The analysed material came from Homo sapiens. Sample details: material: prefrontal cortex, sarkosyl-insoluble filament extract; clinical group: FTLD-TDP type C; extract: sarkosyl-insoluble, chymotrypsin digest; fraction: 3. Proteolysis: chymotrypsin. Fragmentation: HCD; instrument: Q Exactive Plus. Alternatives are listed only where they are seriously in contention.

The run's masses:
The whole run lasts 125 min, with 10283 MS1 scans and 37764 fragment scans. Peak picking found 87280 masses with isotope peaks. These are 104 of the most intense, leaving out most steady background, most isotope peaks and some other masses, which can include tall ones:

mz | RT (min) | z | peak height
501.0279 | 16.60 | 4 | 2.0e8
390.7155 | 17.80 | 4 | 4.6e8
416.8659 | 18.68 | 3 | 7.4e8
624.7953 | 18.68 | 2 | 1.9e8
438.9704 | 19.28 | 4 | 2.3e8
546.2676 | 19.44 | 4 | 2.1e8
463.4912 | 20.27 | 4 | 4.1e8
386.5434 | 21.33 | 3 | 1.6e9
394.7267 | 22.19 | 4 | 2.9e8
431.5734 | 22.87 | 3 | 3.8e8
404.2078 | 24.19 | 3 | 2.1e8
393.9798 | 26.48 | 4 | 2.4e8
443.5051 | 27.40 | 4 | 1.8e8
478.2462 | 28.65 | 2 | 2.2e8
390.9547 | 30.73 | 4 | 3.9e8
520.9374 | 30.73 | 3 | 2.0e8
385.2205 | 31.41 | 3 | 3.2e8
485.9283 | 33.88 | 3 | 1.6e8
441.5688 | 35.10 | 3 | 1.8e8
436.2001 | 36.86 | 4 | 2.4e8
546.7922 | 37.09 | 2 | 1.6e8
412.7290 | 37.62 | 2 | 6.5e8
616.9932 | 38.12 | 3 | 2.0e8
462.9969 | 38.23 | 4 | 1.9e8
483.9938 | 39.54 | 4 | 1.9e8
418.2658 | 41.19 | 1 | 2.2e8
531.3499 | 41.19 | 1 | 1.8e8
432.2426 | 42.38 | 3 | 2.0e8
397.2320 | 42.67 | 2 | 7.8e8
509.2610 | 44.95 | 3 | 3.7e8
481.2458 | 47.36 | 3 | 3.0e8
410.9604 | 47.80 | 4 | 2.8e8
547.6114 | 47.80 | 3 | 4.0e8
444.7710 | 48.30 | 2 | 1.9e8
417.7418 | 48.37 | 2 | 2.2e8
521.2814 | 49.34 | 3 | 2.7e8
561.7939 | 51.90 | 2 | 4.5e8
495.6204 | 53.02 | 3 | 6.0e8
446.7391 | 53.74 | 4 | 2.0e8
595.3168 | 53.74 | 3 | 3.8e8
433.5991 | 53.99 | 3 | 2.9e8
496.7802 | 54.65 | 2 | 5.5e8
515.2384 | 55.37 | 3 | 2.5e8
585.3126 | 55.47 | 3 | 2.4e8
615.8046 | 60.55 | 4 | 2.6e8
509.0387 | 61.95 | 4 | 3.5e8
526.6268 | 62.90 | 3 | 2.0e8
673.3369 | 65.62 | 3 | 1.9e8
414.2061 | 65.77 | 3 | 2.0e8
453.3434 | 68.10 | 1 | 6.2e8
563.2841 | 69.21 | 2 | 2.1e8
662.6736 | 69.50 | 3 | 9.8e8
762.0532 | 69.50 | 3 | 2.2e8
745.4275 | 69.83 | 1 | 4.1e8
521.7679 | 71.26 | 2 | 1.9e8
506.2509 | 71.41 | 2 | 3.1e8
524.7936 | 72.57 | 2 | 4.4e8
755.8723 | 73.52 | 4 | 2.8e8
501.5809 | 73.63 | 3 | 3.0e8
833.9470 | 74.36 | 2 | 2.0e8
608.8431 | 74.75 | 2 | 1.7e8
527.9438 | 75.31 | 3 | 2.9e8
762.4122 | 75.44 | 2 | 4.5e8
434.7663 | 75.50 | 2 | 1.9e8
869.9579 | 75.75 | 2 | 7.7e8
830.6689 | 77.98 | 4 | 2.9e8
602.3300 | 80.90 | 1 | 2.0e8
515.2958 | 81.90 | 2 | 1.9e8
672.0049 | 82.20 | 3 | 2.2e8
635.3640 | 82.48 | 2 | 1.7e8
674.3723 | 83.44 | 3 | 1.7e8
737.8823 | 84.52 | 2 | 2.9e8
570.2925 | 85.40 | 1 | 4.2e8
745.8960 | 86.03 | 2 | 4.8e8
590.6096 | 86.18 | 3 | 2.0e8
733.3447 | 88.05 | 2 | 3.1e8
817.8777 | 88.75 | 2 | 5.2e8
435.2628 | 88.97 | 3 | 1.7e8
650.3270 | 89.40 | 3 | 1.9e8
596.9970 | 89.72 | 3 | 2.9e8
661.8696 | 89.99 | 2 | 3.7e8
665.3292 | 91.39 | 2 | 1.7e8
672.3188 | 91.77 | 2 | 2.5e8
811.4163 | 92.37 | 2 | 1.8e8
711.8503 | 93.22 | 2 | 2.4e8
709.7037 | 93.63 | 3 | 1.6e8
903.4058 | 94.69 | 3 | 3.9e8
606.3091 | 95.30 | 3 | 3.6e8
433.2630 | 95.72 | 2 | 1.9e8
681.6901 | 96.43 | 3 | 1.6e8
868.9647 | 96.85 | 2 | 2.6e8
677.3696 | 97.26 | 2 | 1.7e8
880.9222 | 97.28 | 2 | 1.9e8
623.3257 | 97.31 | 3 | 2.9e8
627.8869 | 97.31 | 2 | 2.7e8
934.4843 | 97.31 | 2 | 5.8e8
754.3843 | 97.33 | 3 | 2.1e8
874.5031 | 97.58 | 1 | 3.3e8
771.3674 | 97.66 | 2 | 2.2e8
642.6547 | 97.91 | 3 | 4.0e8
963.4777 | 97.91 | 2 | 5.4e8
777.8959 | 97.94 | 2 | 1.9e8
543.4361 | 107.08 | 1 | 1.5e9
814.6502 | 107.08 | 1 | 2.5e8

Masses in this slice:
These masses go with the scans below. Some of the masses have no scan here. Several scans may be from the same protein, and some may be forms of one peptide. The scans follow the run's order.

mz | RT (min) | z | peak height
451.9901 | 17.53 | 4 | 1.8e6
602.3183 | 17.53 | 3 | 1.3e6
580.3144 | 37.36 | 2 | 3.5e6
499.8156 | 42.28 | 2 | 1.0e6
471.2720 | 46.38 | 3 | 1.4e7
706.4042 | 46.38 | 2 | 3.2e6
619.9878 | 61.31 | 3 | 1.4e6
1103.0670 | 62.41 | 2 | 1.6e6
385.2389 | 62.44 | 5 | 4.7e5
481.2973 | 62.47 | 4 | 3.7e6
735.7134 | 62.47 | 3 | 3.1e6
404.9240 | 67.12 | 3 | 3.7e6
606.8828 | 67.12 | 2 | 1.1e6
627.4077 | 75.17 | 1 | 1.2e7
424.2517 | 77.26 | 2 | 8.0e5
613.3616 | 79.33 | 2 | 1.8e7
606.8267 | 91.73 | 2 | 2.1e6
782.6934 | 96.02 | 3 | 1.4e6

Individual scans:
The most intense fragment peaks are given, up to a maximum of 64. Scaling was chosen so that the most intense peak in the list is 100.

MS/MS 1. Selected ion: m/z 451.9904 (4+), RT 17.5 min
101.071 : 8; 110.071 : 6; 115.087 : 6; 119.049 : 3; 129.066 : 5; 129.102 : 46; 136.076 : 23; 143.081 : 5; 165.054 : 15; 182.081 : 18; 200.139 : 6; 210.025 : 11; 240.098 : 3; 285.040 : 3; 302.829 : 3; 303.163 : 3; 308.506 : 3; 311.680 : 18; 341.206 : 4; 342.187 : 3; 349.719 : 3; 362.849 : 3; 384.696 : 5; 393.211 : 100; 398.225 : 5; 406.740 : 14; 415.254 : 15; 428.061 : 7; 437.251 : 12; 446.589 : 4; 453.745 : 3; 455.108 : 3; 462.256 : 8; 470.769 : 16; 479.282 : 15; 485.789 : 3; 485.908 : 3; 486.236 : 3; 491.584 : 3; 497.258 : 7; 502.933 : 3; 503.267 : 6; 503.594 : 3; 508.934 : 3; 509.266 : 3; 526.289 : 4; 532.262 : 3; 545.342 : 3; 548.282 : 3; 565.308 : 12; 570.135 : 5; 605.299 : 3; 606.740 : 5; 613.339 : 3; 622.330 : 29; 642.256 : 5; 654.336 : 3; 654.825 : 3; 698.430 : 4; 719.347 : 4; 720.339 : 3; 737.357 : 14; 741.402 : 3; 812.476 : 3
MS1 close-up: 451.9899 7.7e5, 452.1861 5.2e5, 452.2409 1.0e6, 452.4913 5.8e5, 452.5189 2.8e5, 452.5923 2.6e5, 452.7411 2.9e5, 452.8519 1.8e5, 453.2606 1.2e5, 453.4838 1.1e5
Candidate: AKTRLQNQQN(+0.98)GQRVY
Probability: 98%
From: Mitochondrial glutamate carrier 1 (SLC25A22, Q9H936)
Labelled peaks:
101.071	imm Q
136.076	imm Y
182.081	y1
200.139	b2
341.206	b6-NH3++
342.187	int. GQR
349.719	b6++
398.225	b7-NH3++
406.740	b7++
437.251	y3
462.256	b8-NH3++
470.769	b8++
508.934	b13+++
509.266	b13+++ isotope
526.289	b9-NH3++
548.282	y4-NH3
565.308	y4
605.299	y5-NH3
622.330	y5
698.430	b6
737.357	y6
812.476	b7

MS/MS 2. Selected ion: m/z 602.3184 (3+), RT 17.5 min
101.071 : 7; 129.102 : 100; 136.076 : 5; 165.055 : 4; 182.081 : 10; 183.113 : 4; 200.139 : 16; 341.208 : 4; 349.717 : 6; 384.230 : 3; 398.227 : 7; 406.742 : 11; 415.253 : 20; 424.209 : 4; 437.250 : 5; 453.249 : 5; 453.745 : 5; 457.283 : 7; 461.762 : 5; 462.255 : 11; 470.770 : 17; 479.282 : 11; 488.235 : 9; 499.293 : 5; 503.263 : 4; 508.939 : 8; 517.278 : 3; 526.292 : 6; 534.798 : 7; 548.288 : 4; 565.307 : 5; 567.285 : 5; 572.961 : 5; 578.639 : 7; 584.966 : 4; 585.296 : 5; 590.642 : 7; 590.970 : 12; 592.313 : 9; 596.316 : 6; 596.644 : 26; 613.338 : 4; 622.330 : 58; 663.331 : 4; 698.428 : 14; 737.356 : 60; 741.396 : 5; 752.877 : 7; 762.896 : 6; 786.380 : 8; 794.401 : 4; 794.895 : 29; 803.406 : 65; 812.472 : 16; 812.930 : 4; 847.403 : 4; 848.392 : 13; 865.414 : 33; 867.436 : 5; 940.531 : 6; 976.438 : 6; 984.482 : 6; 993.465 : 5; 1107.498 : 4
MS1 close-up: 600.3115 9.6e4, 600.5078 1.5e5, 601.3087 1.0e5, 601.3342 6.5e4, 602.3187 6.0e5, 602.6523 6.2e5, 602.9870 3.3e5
The same neutral mass as scan 1, at another charge and at about the same time. Shared peaks include scan 1's b7, b7++, b8++, y1, y3, y4, y5 and y6.
Candidate: AKTRLQNQQN(+0.98)GQRVY
Probability: 99%
From: Mitochondrial glutamate carrier 1 (SLC25A22, Q9H936)
Labelled peaks:
101.071	imm Q
136.076	imm Y
182.081	y1
183.113	b2-NH3
200.139	b2
341.208	b6-NH3++
349.717	b6++
398.227	b7-NH3++
406.742	b7++
437.250	y3
457.283	b4
461.762	b8-H2O++
462.255	b8-NH3++
470.770	b8++
526.292	b9-NH3++
534.798	b9++
548.288	y4-NH3
565.307	y4
578.639	y14+++
592.313	b10++
596.316	precursor-H2O+++
596.644	precursor-NH3+++
622.330	y5
698.428	b6
737.356	y6
752.877	y12++
762.896	b13++
794.401	y13-H2O++
794.895	y13-NH3++
803.406	y13++
812.472	b7
848.392	y7-NH3
865.414	y7
940.531	b8
976.438	y8-NH3
993.465	y8

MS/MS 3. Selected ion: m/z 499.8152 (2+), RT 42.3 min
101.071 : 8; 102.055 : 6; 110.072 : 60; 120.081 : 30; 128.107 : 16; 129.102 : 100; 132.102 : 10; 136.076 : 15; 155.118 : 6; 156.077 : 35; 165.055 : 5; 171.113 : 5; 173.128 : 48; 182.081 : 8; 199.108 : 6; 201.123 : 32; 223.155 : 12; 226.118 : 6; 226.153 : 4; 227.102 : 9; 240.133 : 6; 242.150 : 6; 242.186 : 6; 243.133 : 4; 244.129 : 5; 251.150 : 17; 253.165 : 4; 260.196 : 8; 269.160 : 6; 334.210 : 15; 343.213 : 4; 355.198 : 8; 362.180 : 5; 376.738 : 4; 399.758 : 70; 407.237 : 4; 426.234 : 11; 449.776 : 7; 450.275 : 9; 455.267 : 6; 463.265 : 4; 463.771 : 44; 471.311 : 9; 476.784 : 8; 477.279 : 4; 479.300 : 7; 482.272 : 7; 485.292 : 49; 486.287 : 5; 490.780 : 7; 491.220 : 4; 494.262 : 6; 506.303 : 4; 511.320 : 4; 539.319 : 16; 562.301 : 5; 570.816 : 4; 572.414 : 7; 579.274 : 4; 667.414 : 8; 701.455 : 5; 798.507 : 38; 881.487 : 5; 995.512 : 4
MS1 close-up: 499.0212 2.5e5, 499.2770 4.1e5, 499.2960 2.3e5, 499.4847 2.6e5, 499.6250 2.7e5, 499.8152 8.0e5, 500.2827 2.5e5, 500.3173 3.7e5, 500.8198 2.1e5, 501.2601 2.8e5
Candidate: VTPEKAIKL
Probability: 90%
From: Mitochondrial glutamate carrier 1 (SLC25A22, Q9H936) (or a close relative)
Labelled peaks:
102.055	imm E
132.102	y1
173.128	a2
201.123	b2
242.186	y2-H2O
260.196	y2
355.198	int. PEK
399.758	y7++
426.234	int. PEKA
539.319	int. PEKAI
572.414	y5
667.414	int. PEKAIK
701.455	y6
798.507	y7

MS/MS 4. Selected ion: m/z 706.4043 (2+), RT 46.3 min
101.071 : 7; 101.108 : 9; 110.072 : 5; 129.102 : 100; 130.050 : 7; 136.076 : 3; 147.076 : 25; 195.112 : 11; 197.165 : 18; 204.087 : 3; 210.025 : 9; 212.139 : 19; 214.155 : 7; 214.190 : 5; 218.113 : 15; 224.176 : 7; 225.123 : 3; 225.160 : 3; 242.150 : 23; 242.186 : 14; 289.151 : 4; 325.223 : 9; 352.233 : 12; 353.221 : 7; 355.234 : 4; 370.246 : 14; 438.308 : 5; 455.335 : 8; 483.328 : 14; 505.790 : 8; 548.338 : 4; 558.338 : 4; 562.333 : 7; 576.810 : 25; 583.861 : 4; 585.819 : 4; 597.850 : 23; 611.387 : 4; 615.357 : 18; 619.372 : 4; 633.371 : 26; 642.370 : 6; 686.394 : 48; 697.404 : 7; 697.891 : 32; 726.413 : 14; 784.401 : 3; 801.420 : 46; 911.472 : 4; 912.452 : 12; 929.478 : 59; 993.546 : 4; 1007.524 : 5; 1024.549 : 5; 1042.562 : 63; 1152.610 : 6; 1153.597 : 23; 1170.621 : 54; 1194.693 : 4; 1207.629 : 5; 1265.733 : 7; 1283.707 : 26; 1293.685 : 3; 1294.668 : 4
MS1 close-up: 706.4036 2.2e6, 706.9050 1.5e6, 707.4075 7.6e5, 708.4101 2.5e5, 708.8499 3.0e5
Candidate: KIQLQDAGRIAAQ
Probability: 99%
From: Mitochondrial glutamate carrier 1 (SLC25A22, Q9H936)
Labelled peaks:
101.071	imm Q
101.108	a1
130.050	y1-NH3
147.076	y1
214.155	int. IQ-CO
214.190	a2
218.113	y2
224.176	b2-H2O
225.160	b2-NH3
242.150	int. IQ
242.186	b2
289.151	y3
352.233	b3-H2O
353.221	b3-NH3
355.234	int. IQL
370.246	b3
455.335	a4
483.328	b4
505.790	b9++
558.338	y5
562.333	b10++
576.810	y11-H2O++
585.819	y11++
597.850	b11++
611.387	b5
615.357	y6
633.371	b12++
686.394	y7
697.404	precursor-H2O++
697.891	precursor-NH3++
726.413	b6
784.401	y8-NH3
801.420	y8
911.472	y9-H2O
912.452	y9-NH3
929.478	y9
993.546	b9-NH3
1024.549	y10-H2O
1042.562	y10
1152.610	y11-H2O
1153.597	y11-NH3
1170.621	y11
1194.693	b11
1265.733	b12
1283.707	y12

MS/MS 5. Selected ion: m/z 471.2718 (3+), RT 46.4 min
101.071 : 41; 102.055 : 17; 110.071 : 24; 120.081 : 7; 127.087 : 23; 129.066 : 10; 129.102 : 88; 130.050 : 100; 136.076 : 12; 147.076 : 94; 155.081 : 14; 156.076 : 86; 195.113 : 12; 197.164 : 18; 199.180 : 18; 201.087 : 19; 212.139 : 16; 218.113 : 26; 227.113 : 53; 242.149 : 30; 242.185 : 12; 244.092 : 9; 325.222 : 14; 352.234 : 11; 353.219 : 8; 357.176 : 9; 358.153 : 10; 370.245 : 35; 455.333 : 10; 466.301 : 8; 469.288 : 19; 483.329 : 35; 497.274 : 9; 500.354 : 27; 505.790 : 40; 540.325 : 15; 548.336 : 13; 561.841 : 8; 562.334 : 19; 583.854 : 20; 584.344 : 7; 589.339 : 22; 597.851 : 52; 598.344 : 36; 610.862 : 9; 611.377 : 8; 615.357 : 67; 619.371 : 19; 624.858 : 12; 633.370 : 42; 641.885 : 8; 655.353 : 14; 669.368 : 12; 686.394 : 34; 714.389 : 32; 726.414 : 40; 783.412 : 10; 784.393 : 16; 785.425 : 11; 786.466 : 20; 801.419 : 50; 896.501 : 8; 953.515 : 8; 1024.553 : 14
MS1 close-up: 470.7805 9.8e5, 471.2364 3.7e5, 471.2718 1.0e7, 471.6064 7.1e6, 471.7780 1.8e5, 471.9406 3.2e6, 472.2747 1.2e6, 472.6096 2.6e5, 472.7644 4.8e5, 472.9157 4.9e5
The same neutral mass as scan 4, at another charge and at about the same time. Shared peaks include scan 4's b10++, b11++, b12++, y1, y2, y6, y7 and y8.
Candidate: KIQLQDAGRIAAQ
Probability: 99%
From: Mitochondrial glutamate carrier 1 (SLC25A22, Q9H936)
Labelled peaks:
101.071	imm Q
129.066	y1-H2O
130.050	y1-NH3
147.076	y1
201.087	y2-NH3
218.113	y2
242.149	int. IQ
242.185	b2
244.092	int. QD
352.234	b3-H2O
353.219	b3-NH3
357.176	int. LQD
370.245	b3
455.333	a4
466.301	b4-NH3
483.329	b4
497.274	b9-NH3++
505.790	b9++
562.334	b10++
589.339	b11-NH3++
597.851	b11++
615.357	y6
624.858	b12-NH3++
633.370	b12++
669.368	y7-NH3
686.394	y7
726.414	b6
783.412	y8-H2O
784.393	y8-NH3
801.419	y8
1024.553	y10-H2O

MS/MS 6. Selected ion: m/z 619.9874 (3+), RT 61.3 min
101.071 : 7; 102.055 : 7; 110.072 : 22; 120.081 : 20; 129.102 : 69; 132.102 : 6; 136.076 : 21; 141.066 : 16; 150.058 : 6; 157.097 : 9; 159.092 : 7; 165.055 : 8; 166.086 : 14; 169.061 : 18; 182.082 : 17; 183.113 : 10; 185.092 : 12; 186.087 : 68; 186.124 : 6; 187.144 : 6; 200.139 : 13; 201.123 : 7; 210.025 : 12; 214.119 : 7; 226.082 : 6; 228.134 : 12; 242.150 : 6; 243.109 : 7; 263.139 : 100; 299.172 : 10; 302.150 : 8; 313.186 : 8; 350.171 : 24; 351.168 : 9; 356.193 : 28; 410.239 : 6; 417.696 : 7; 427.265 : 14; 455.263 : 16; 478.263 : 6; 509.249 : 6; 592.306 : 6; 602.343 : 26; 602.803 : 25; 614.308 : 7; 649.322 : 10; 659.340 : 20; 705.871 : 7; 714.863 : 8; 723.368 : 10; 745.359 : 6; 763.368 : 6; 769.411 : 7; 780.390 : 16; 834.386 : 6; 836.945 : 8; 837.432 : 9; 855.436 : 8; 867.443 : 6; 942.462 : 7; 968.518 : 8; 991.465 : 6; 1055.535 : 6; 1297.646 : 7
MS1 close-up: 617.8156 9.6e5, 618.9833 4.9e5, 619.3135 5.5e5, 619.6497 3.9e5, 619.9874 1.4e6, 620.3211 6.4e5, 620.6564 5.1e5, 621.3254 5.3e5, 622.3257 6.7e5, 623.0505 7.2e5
Candidate: ANLNQLGRPASEEKSPF
Probability: 99%
From: Mitochondrial glutamate carrier 1 (SLC25A22, Q9H936)
Labelled peaks:
101.071	imm Q
102.055	imm E
120.081	imm F
157.097	int. SP-CO
166.086	y1
169.061	b2-NH3
185.092	int. SP
186.087	b2
200.139	int. NL-CO
228.134	int. NL
242.150	int. QL
243.109	int. NQ
263.139	y2
299.172	b3
313.186	int. KSP
350.171	y3
356.193	int. LNQ
478.263	y4
602.803	y11++
614.308	precursor-NH3+++
659.340	y12++
714.863	y13-NH3++
723.368	y13++
780.390	y14++
836.945	y15++
991.465	y9

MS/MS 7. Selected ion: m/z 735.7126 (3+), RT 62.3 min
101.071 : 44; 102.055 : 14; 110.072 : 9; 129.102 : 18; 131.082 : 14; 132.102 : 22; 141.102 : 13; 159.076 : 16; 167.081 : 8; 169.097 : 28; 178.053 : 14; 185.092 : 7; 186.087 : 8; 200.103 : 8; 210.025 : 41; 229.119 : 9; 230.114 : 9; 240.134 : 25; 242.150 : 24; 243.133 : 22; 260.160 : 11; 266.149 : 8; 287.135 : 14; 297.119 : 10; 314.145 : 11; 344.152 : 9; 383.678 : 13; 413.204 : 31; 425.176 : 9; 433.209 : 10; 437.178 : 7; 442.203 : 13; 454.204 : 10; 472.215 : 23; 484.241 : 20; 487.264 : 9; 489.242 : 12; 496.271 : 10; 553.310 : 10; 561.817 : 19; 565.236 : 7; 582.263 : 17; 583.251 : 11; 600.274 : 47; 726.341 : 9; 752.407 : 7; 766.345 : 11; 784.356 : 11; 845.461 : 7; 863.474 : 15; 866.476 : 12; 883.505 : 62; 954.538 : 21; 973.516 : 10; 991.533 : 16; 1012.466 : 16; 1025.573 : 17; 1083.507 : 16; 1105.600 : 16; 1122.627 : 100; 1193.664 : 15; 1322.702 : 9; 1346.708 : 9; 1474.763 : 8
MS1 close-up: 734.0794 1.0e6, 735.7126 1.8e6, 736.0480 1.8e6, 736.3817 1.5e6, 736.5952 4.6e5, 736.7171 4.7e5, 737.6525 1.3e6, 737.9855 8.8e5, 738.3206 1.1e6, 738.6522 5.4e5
Candidate: SAQGGAQPSVEAPAAPRPTATQL
Probability: 99%
From: Mitochondrial glutamate carrier 1 (SLC25A22, Q9H936)
Labelled peaks:
101.071	imm Q
102.055	imm E
131.082	a2
132.102	y1
141.102	int. AP-CO
159.076	b2
167.081	int. PS-H2O
169.097	int. AP
185.092	int. PS
186.087	int. QG
200.103	int. AQ
229.119	int. VE
230.114	int. TQ
240.134	int. APA
242.150	y2-H2O
243.133	y2-NH3
260.160	y2
287.135	b3
314.145	int. AQGG
413.204	int. PSVE
454.204	b6-H2O
472.215	b6
484.241	int. PSVEA
553.310	y11-NH3++
561.817	y11++
582.263	b7-H2O
583.251	b7-NH3
600.274	b7
766.345	b9-H2O
784.356	b9
866.476	y8-NH3
883.505	y8
954.538	y9
1012.466	b11
1025.573	y10
1083.507	b12
1105.600	y11-NH3
1122.627	y11
1193.664	y12
1322.702	y13

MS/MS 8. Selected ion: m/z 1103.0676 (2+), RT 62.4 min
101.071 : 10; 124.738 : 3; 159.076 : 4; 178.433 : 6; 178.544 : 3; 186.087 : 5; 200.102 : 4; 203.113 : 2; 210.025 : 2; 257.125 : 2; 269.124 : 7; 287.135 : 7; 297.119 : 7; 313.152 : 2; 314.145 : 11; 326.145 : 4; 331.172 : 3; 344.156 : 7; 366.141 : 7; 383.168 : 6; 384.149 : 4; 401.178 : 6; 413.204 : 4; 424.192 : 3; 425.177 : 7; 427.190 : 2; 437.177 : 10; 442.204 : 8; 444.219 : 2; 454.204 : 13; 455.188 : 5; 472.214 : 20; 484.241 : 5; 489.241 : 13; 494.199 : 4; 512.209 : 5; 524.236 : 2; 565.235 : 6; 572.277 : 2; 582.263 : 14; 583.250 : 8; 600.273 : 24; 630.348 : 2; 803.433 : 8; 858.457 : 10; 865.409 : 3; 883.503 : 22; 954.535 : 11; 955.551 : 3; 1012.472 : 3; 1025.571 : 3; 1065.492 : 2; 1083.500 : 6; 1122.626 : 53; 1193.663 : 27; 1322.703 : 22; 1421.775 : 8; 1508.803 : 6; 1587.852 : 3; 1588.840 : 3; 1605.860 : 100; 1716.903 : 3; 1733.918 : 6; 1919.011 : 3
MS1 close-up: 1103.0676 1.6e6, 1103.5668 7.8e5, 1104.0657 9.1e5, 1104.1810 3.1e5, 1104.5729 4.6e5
Same neutral mass as scan 7, in a different charge state and at about the same time. The peaks in common include scan 7's b11, b12, y8, y9, y10, y11, y12 and y13.
Candidate: SAQGGAQPSVEAPAAPRPTATQL
Probability: 99%
From: Mitochondrial glutamate carrier 1 (SLC25A22, Q9H936)
Labelled peaks:
101.071	imm Q
159.076	b2
186.087	int. QG
200.102	int. AQ
257.125	int. AQG
269.124	b3-H2O
287.135	b3
313.152	int. QPS
314.145	int. AQGG
326.145	b4-H2O
344.156	b4
383.168	b5-H2O
384.149	b5-NH3
401.178	b5
413.204	int. PSVE
444.219	a6
454.204	b6-H2O
455.188	b6-NH3
472.214	b6
484.241	int. PSVEA
572.277	a7
582.263	b7-H2O
583.250	b7-NH3
600.273	b7
630.348	y6
803.433	y16++
858.457	y17-H2O++
865.409	b10-H2O
883.503	y8
954.535	y9
1012.472	b11
1025.571	y10
1065.492	b12-H2O
1083.500	b12
1122.626	y11
1193.663	y12
1322.703	y13
1421.775	y14
1508.803	y15
1587.852	y16-H2O
1588.840	y16-NH3
1605.860	y16
1716.903	y17-NH3
1733.918	y17
1919.011	y20

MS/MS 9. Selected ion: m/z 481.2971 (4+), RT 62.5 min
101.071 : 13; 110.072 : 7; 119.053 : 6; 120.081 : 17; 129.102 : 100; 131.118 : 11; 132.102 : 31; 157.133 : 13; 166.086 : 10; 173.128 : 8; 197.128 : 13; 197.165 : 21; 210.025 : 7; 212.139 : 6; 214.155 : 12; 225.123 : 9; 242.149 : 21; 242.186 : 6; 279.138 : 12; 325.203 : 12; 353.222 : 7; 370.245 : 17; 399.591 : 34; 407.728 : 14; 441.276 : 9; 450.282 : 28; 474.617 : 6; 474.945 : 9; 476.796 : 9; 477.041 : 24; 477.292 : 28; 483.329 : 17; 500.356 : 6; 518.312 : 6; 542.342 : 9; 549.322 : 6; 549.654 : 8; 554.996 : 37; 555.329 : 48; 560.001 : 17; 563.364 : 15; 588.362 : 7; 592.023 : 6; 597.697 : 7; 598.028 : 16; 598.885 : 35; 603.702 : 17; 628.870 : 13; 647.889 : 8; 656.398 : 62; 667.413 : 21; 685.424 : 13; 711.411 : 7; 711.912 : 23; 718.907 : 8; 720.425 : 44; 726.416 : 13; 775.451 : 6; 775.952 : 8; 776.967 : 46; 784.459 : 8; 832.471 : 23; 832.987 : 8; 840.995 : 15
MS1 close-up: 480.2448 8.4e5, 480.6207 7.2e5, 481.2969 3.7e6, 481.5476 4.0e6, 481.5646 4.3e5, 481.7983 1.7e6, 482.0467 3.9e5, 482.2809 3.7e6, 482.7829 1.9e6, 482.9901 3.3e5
Relative to scan 4, the neutral mass is about 510.37 Da heavier. Shared peaks include that scan's b2, b3, b4 and b6. Shifted by that mass, divided by the ion's charge: scan 4's y11++ to 840.995 (y15++ here).
Candidate: KIQLQDAGRIAAQRKIL
Probability: 99%
From: Mitochondrial glutamate carrier 1 (SLC25A22, Q9H936)
Labelled peaks:
101.071	imm Q
132.102	y1
214.155	int. IQ-CO
242.149	int. IQ
242.186	b2
353.222	b3-NH3
370.245	b3
399.591	y11+++
476.796	precursor-H2O++++
477.041	precursor-NH3++++
477.292	precursor-NH3++++ isotope
483.329	b4
518.312	y14+++
560.001	b15+++
563.364	y10++
597.697	b16+++
598.885	y11++
647.889	y12-NH3++
656.398	y12++
711.912	y13-NH3++
720.425	y13++
726.416	b6
775.451	b14++
775.952	b14++ isotope
776.967	y14++
840.995	y15++

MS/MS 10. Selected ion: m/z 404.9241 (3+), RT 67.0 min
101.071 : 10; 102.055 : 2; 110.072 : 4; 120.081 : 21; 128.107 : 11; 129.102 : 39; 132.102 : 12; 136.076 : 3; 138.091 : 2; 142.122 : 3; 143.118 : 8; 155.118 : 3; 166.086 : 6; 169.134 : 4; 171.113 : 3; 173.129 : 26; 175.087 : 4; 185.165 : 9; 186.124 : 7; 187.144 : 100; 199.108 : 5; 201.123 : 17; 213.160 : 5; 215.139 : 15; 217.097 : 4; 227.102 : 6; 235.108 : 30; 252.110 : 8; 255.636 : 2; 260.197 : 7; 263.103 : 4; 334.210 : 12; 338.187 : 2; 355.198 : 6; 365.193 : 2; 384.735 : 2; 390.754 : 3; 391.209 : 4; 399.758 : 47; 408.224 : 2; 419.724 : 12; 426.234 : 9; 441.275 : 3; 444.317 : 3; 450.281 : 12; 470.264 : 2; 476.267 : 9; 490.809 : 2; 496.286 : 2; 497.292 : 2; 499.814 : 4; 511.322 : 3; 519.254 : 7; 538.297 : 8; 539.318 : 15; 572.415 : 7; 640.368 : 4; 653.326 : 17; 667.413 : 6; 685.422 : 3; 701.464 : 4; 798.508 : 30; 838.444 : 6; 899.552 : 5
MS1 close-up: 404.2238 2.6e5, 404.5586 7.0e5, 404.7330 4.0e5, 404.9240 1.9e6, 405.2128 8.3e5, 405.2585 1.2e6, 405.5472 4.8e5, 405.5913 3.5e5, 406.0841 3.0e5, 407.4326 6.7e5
Against scan 3, this peptide measures about 214.13 Da heavier. Shared peaks include scan 3's y1, y2, y5, y7 and y7++.
Candidate: TLVTPEKAIKL
Probability: 99%
From: Mitochondrial glutamate carrier 1 (SLC25A22, Q9H936) (or a close relative)
Labelled peaks:
102.055	imm E
132.102	y1
187.144	y3++
215.139	b2
260.197	y2
355.198	int. PEK
390.754	y7-H2O++
399.758	y7++
426.234	int. PEKA
441.275	y8-H2O++
444.317	y4
450.281	y8++
490.809	y9-H2O++
499.814	y9++
539.318	int. PEKAI
572.415	y5
667.413	int. PEKAIK
798.508	y7
899.552	y8

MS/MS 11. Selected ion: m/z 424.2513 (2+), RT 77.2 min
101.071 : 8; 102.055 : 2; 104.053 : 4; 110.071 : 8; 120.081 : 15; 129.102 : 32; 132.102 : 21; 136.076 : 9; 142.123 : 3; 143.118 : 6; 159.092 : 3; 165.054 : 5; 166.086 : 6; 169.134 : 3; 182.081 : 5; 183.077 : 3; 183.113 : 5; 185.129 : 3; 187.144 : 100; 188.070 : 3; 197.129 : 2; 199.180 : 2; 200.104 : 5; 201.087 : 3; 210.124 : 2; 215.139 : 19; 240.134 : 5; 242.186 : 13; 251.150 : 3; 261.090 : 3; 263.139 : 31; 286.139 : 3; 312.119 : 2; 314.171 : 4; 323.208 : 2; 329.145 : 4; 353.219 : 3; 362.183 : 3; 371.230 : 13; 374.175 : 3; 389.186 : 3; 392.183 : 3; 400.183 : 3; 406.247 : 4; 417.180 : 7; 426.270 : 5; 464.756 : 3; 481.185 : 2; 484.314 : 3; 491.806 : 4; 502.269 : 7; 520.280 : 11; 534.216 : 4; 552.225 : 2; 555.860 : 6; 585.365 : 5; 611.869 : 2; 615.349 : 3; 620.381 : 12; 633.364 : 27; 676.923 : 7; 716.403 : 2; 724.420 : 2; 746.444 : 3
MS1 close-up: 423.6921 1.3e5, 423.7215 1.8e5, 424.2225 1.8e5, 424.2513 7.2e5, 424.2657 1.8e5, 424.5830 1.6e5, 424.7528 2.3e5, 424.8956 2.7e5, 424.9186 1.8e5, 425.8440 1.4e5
Candidate: TLLKEML
Probability: 99%
From: Mitochondrial glutamate carrier 1 (SLC25A22, Q9H936)
Labelled peaks:
102.055	imm E
104.053	imm M
132.102	y1
187.144	a2
197.129	b2-H2O
215.139	b2
242.186	int. LK
261.090	int. EM
263.139	y2
353.219	int. LKE-H2O
371.230	int. LKE
374.175	y3-H2O
389.186	int. KEM
392.183	y3
484.314	int. LLKE
502.269	y4-H2O
520.280	y4
585.365	b5
615.349	y5-H2O
633.364	y5
716.403	b6
746.444	y6

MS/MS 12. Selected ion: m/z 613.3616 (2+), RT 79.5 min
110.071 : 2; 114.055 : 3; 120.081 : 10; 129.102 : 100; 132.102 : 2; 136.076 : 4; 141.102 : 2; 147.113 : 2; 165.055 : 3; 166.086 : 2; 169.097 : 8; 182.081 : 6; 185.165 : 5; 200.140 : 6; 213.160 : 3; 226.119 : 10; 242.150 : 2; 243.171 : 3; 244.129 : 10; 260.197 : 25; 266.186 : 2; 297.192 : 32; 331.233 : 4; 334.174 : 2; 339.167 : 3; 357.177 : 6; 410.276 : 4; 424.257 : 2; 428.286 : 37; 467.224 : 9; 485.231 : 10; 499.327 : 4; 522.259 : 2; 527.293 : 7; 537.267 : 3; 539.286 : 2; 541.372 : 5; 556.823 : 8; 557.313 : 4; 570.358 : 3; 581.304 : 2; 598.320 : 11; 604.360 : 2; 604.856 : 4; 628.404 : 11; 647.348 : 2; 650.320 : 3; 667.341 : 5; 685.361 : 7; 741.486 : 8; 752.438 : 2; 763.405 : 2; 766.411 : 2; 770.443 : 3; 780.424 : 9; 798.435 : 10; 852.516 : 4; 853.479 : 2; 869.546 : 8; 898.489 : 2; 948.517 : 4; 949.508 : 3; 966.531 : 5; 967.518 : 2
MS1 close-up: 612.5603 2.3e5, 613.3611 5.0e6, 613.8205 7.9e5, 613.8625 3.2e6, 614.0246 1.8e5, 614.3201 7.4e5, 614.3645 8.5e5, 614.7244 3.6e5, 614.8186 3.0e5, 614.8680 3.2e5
Candidate: (+42.01)-ADKQISLPAKL
Probability: 99%
From: Mitochondrial glutamate carrier 1 (SLC25A22, Q9H936)
Labelled peaks:
114.055	b1
132.102	y1
141.102	int. PA-CO
169.097	int. PA
200.140	int. AK
242.150	int. QI
243.171	y2-NH3
244.129	int. DK
260.197	y2
297.192	int. PAK
331.233	y3
334.174	b6-H2O++
339.167	b3-H2O
357.177	b3
410.276	y4-H2O
428.286	y4
467.224	b4-H2O
485.231	b4
499.327	y9++
541.372	y5
598.320	b5
604.360	precursor-H2O++
628.404	y6
667.341	b6-H2O
741.486	y7
770.443	a7
780.424	b7-H2O
798.435	b7
852.516	y8-NH3
869.546	y8
948.517	b9-H2O
949.508	b9-NH3
966.531	b9

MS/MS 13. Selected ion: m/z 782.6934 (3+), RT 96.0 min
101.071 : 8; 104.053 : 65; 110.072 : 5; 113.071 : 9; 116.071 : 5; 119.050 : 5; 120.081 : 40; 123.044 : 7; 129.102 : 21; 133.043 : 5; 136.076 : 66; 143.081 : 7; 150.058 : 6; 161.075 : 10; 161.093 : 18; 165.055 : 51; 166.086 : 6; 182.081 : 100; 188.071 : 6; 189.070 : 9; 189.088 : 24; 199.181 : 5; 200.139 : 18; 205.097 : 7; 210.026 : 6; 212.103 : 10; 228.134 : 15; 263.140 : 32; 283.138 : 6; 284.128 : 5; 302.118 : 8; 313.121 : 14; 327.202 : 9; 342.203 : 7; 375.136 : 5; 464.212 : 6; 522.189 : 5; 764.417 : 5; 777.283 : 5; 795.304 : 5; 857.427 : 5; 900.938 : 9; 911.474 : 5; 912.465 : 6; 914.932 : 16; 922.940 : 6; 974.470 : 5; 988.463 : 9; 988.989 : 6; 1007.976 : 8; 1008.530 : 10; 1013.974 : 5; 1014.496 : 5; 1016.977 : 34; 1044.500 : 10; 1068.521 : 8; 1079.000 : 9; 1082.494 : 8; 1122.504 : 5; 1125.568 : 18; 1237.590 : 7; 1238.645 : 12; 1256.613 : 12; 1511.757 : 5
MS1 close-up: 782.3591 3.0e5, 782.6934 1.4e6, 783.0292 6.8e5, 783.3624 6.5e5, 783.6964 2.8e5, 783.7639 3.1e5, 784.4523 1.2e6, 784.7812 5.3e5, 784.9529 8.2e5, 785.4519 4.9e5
Candidate: TSMSDC(+57.02)LIKTVRSEGYFGMY picked at isotope +1
Probability: 90%
From: Mitochondrial glutamate carrier 1 (SLC25A22, Q9H936)
Labelled peaks:
104.053	imm M
120.081	imm F
133.043	imm C(cam)
136.076	imm Y
161.075	int. GM-CO
161.093	a2
182.081	y1
189.070	int. GM
189.088	b2
205.097	int. FG
302.118	b3-H2O
313.121	y2
522.189	b5
777.283	b7-H2O
795.304	b7
914.932	b16++
988.463	b17++
1007.976	b18-H2O++
1016.977	b18++
1079.000	y18++
1082.494	b19++
1122.504	y19++

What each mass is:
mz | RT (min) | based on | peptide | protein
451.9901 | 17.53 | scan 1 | AKTRLQNQQN(+0.98)GQRVY | SLC25A22
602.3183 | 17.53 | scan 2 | AKTRLQNQQN(+0.98)GQRVY | SLC25A22
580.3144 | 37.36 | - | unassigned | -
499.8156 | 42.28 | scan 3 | VTPEKAIKL | SLC25A22 (or a close relative)
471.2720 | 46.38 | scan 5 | KIQLQDAGRIAAQ | SLC25A22
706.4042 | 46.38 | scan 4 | KIQLQDAGRIAAQ | SLC25A22
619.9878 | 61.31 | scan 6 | ANLNQLGRPASEEKSPF | SLC25A22
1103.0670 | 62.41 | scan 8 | SAQGGAQPSVEAPAAPRPTATQL | SLC25A22
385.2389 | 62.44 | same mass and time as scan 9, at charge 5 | KIQLQDAGRIAAQRKIL | SLC25A22
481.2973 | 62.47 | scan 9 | KIQLQDAGRIAAQRKIL | SLC25A22
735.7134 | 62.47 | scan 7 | SAQGGAQPSVEAPAAPRPTATQL | SLC25A22
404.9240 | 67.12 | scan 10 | TLVTPEKAIKL | SLC25A22 (or a close relative)
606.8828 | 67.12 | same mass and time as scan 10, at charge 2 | TLVTPEKAIKL | SLC25A22 (or a close relative)
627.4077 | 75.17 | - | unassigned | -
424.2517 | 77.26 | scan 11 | TLLKEML | SLC25A22
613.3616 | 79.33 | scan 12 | (+42.01)-ADKQISLPAKL | SLC25A22
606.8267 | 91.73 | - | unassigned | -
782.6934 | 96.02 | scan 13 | TSMSDC(+57.02)LIKTVRSEGYFGMY picked at isotope +1 | SLC25A22

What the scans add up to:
- Scans 1, 2, 3, 4, 5, 6, 7, 8, 9, 10, 11, 12 and 13: 10 peptides of Mitochondrial glutamate carrier 1 (SLC25A22, Q9H936). These scans cover residues 2-12, 32-66, 74-84, 102-108, 128-144, 151-173 and 209-225 of its 323 residues. 2 of the peptides could also come from a close relative.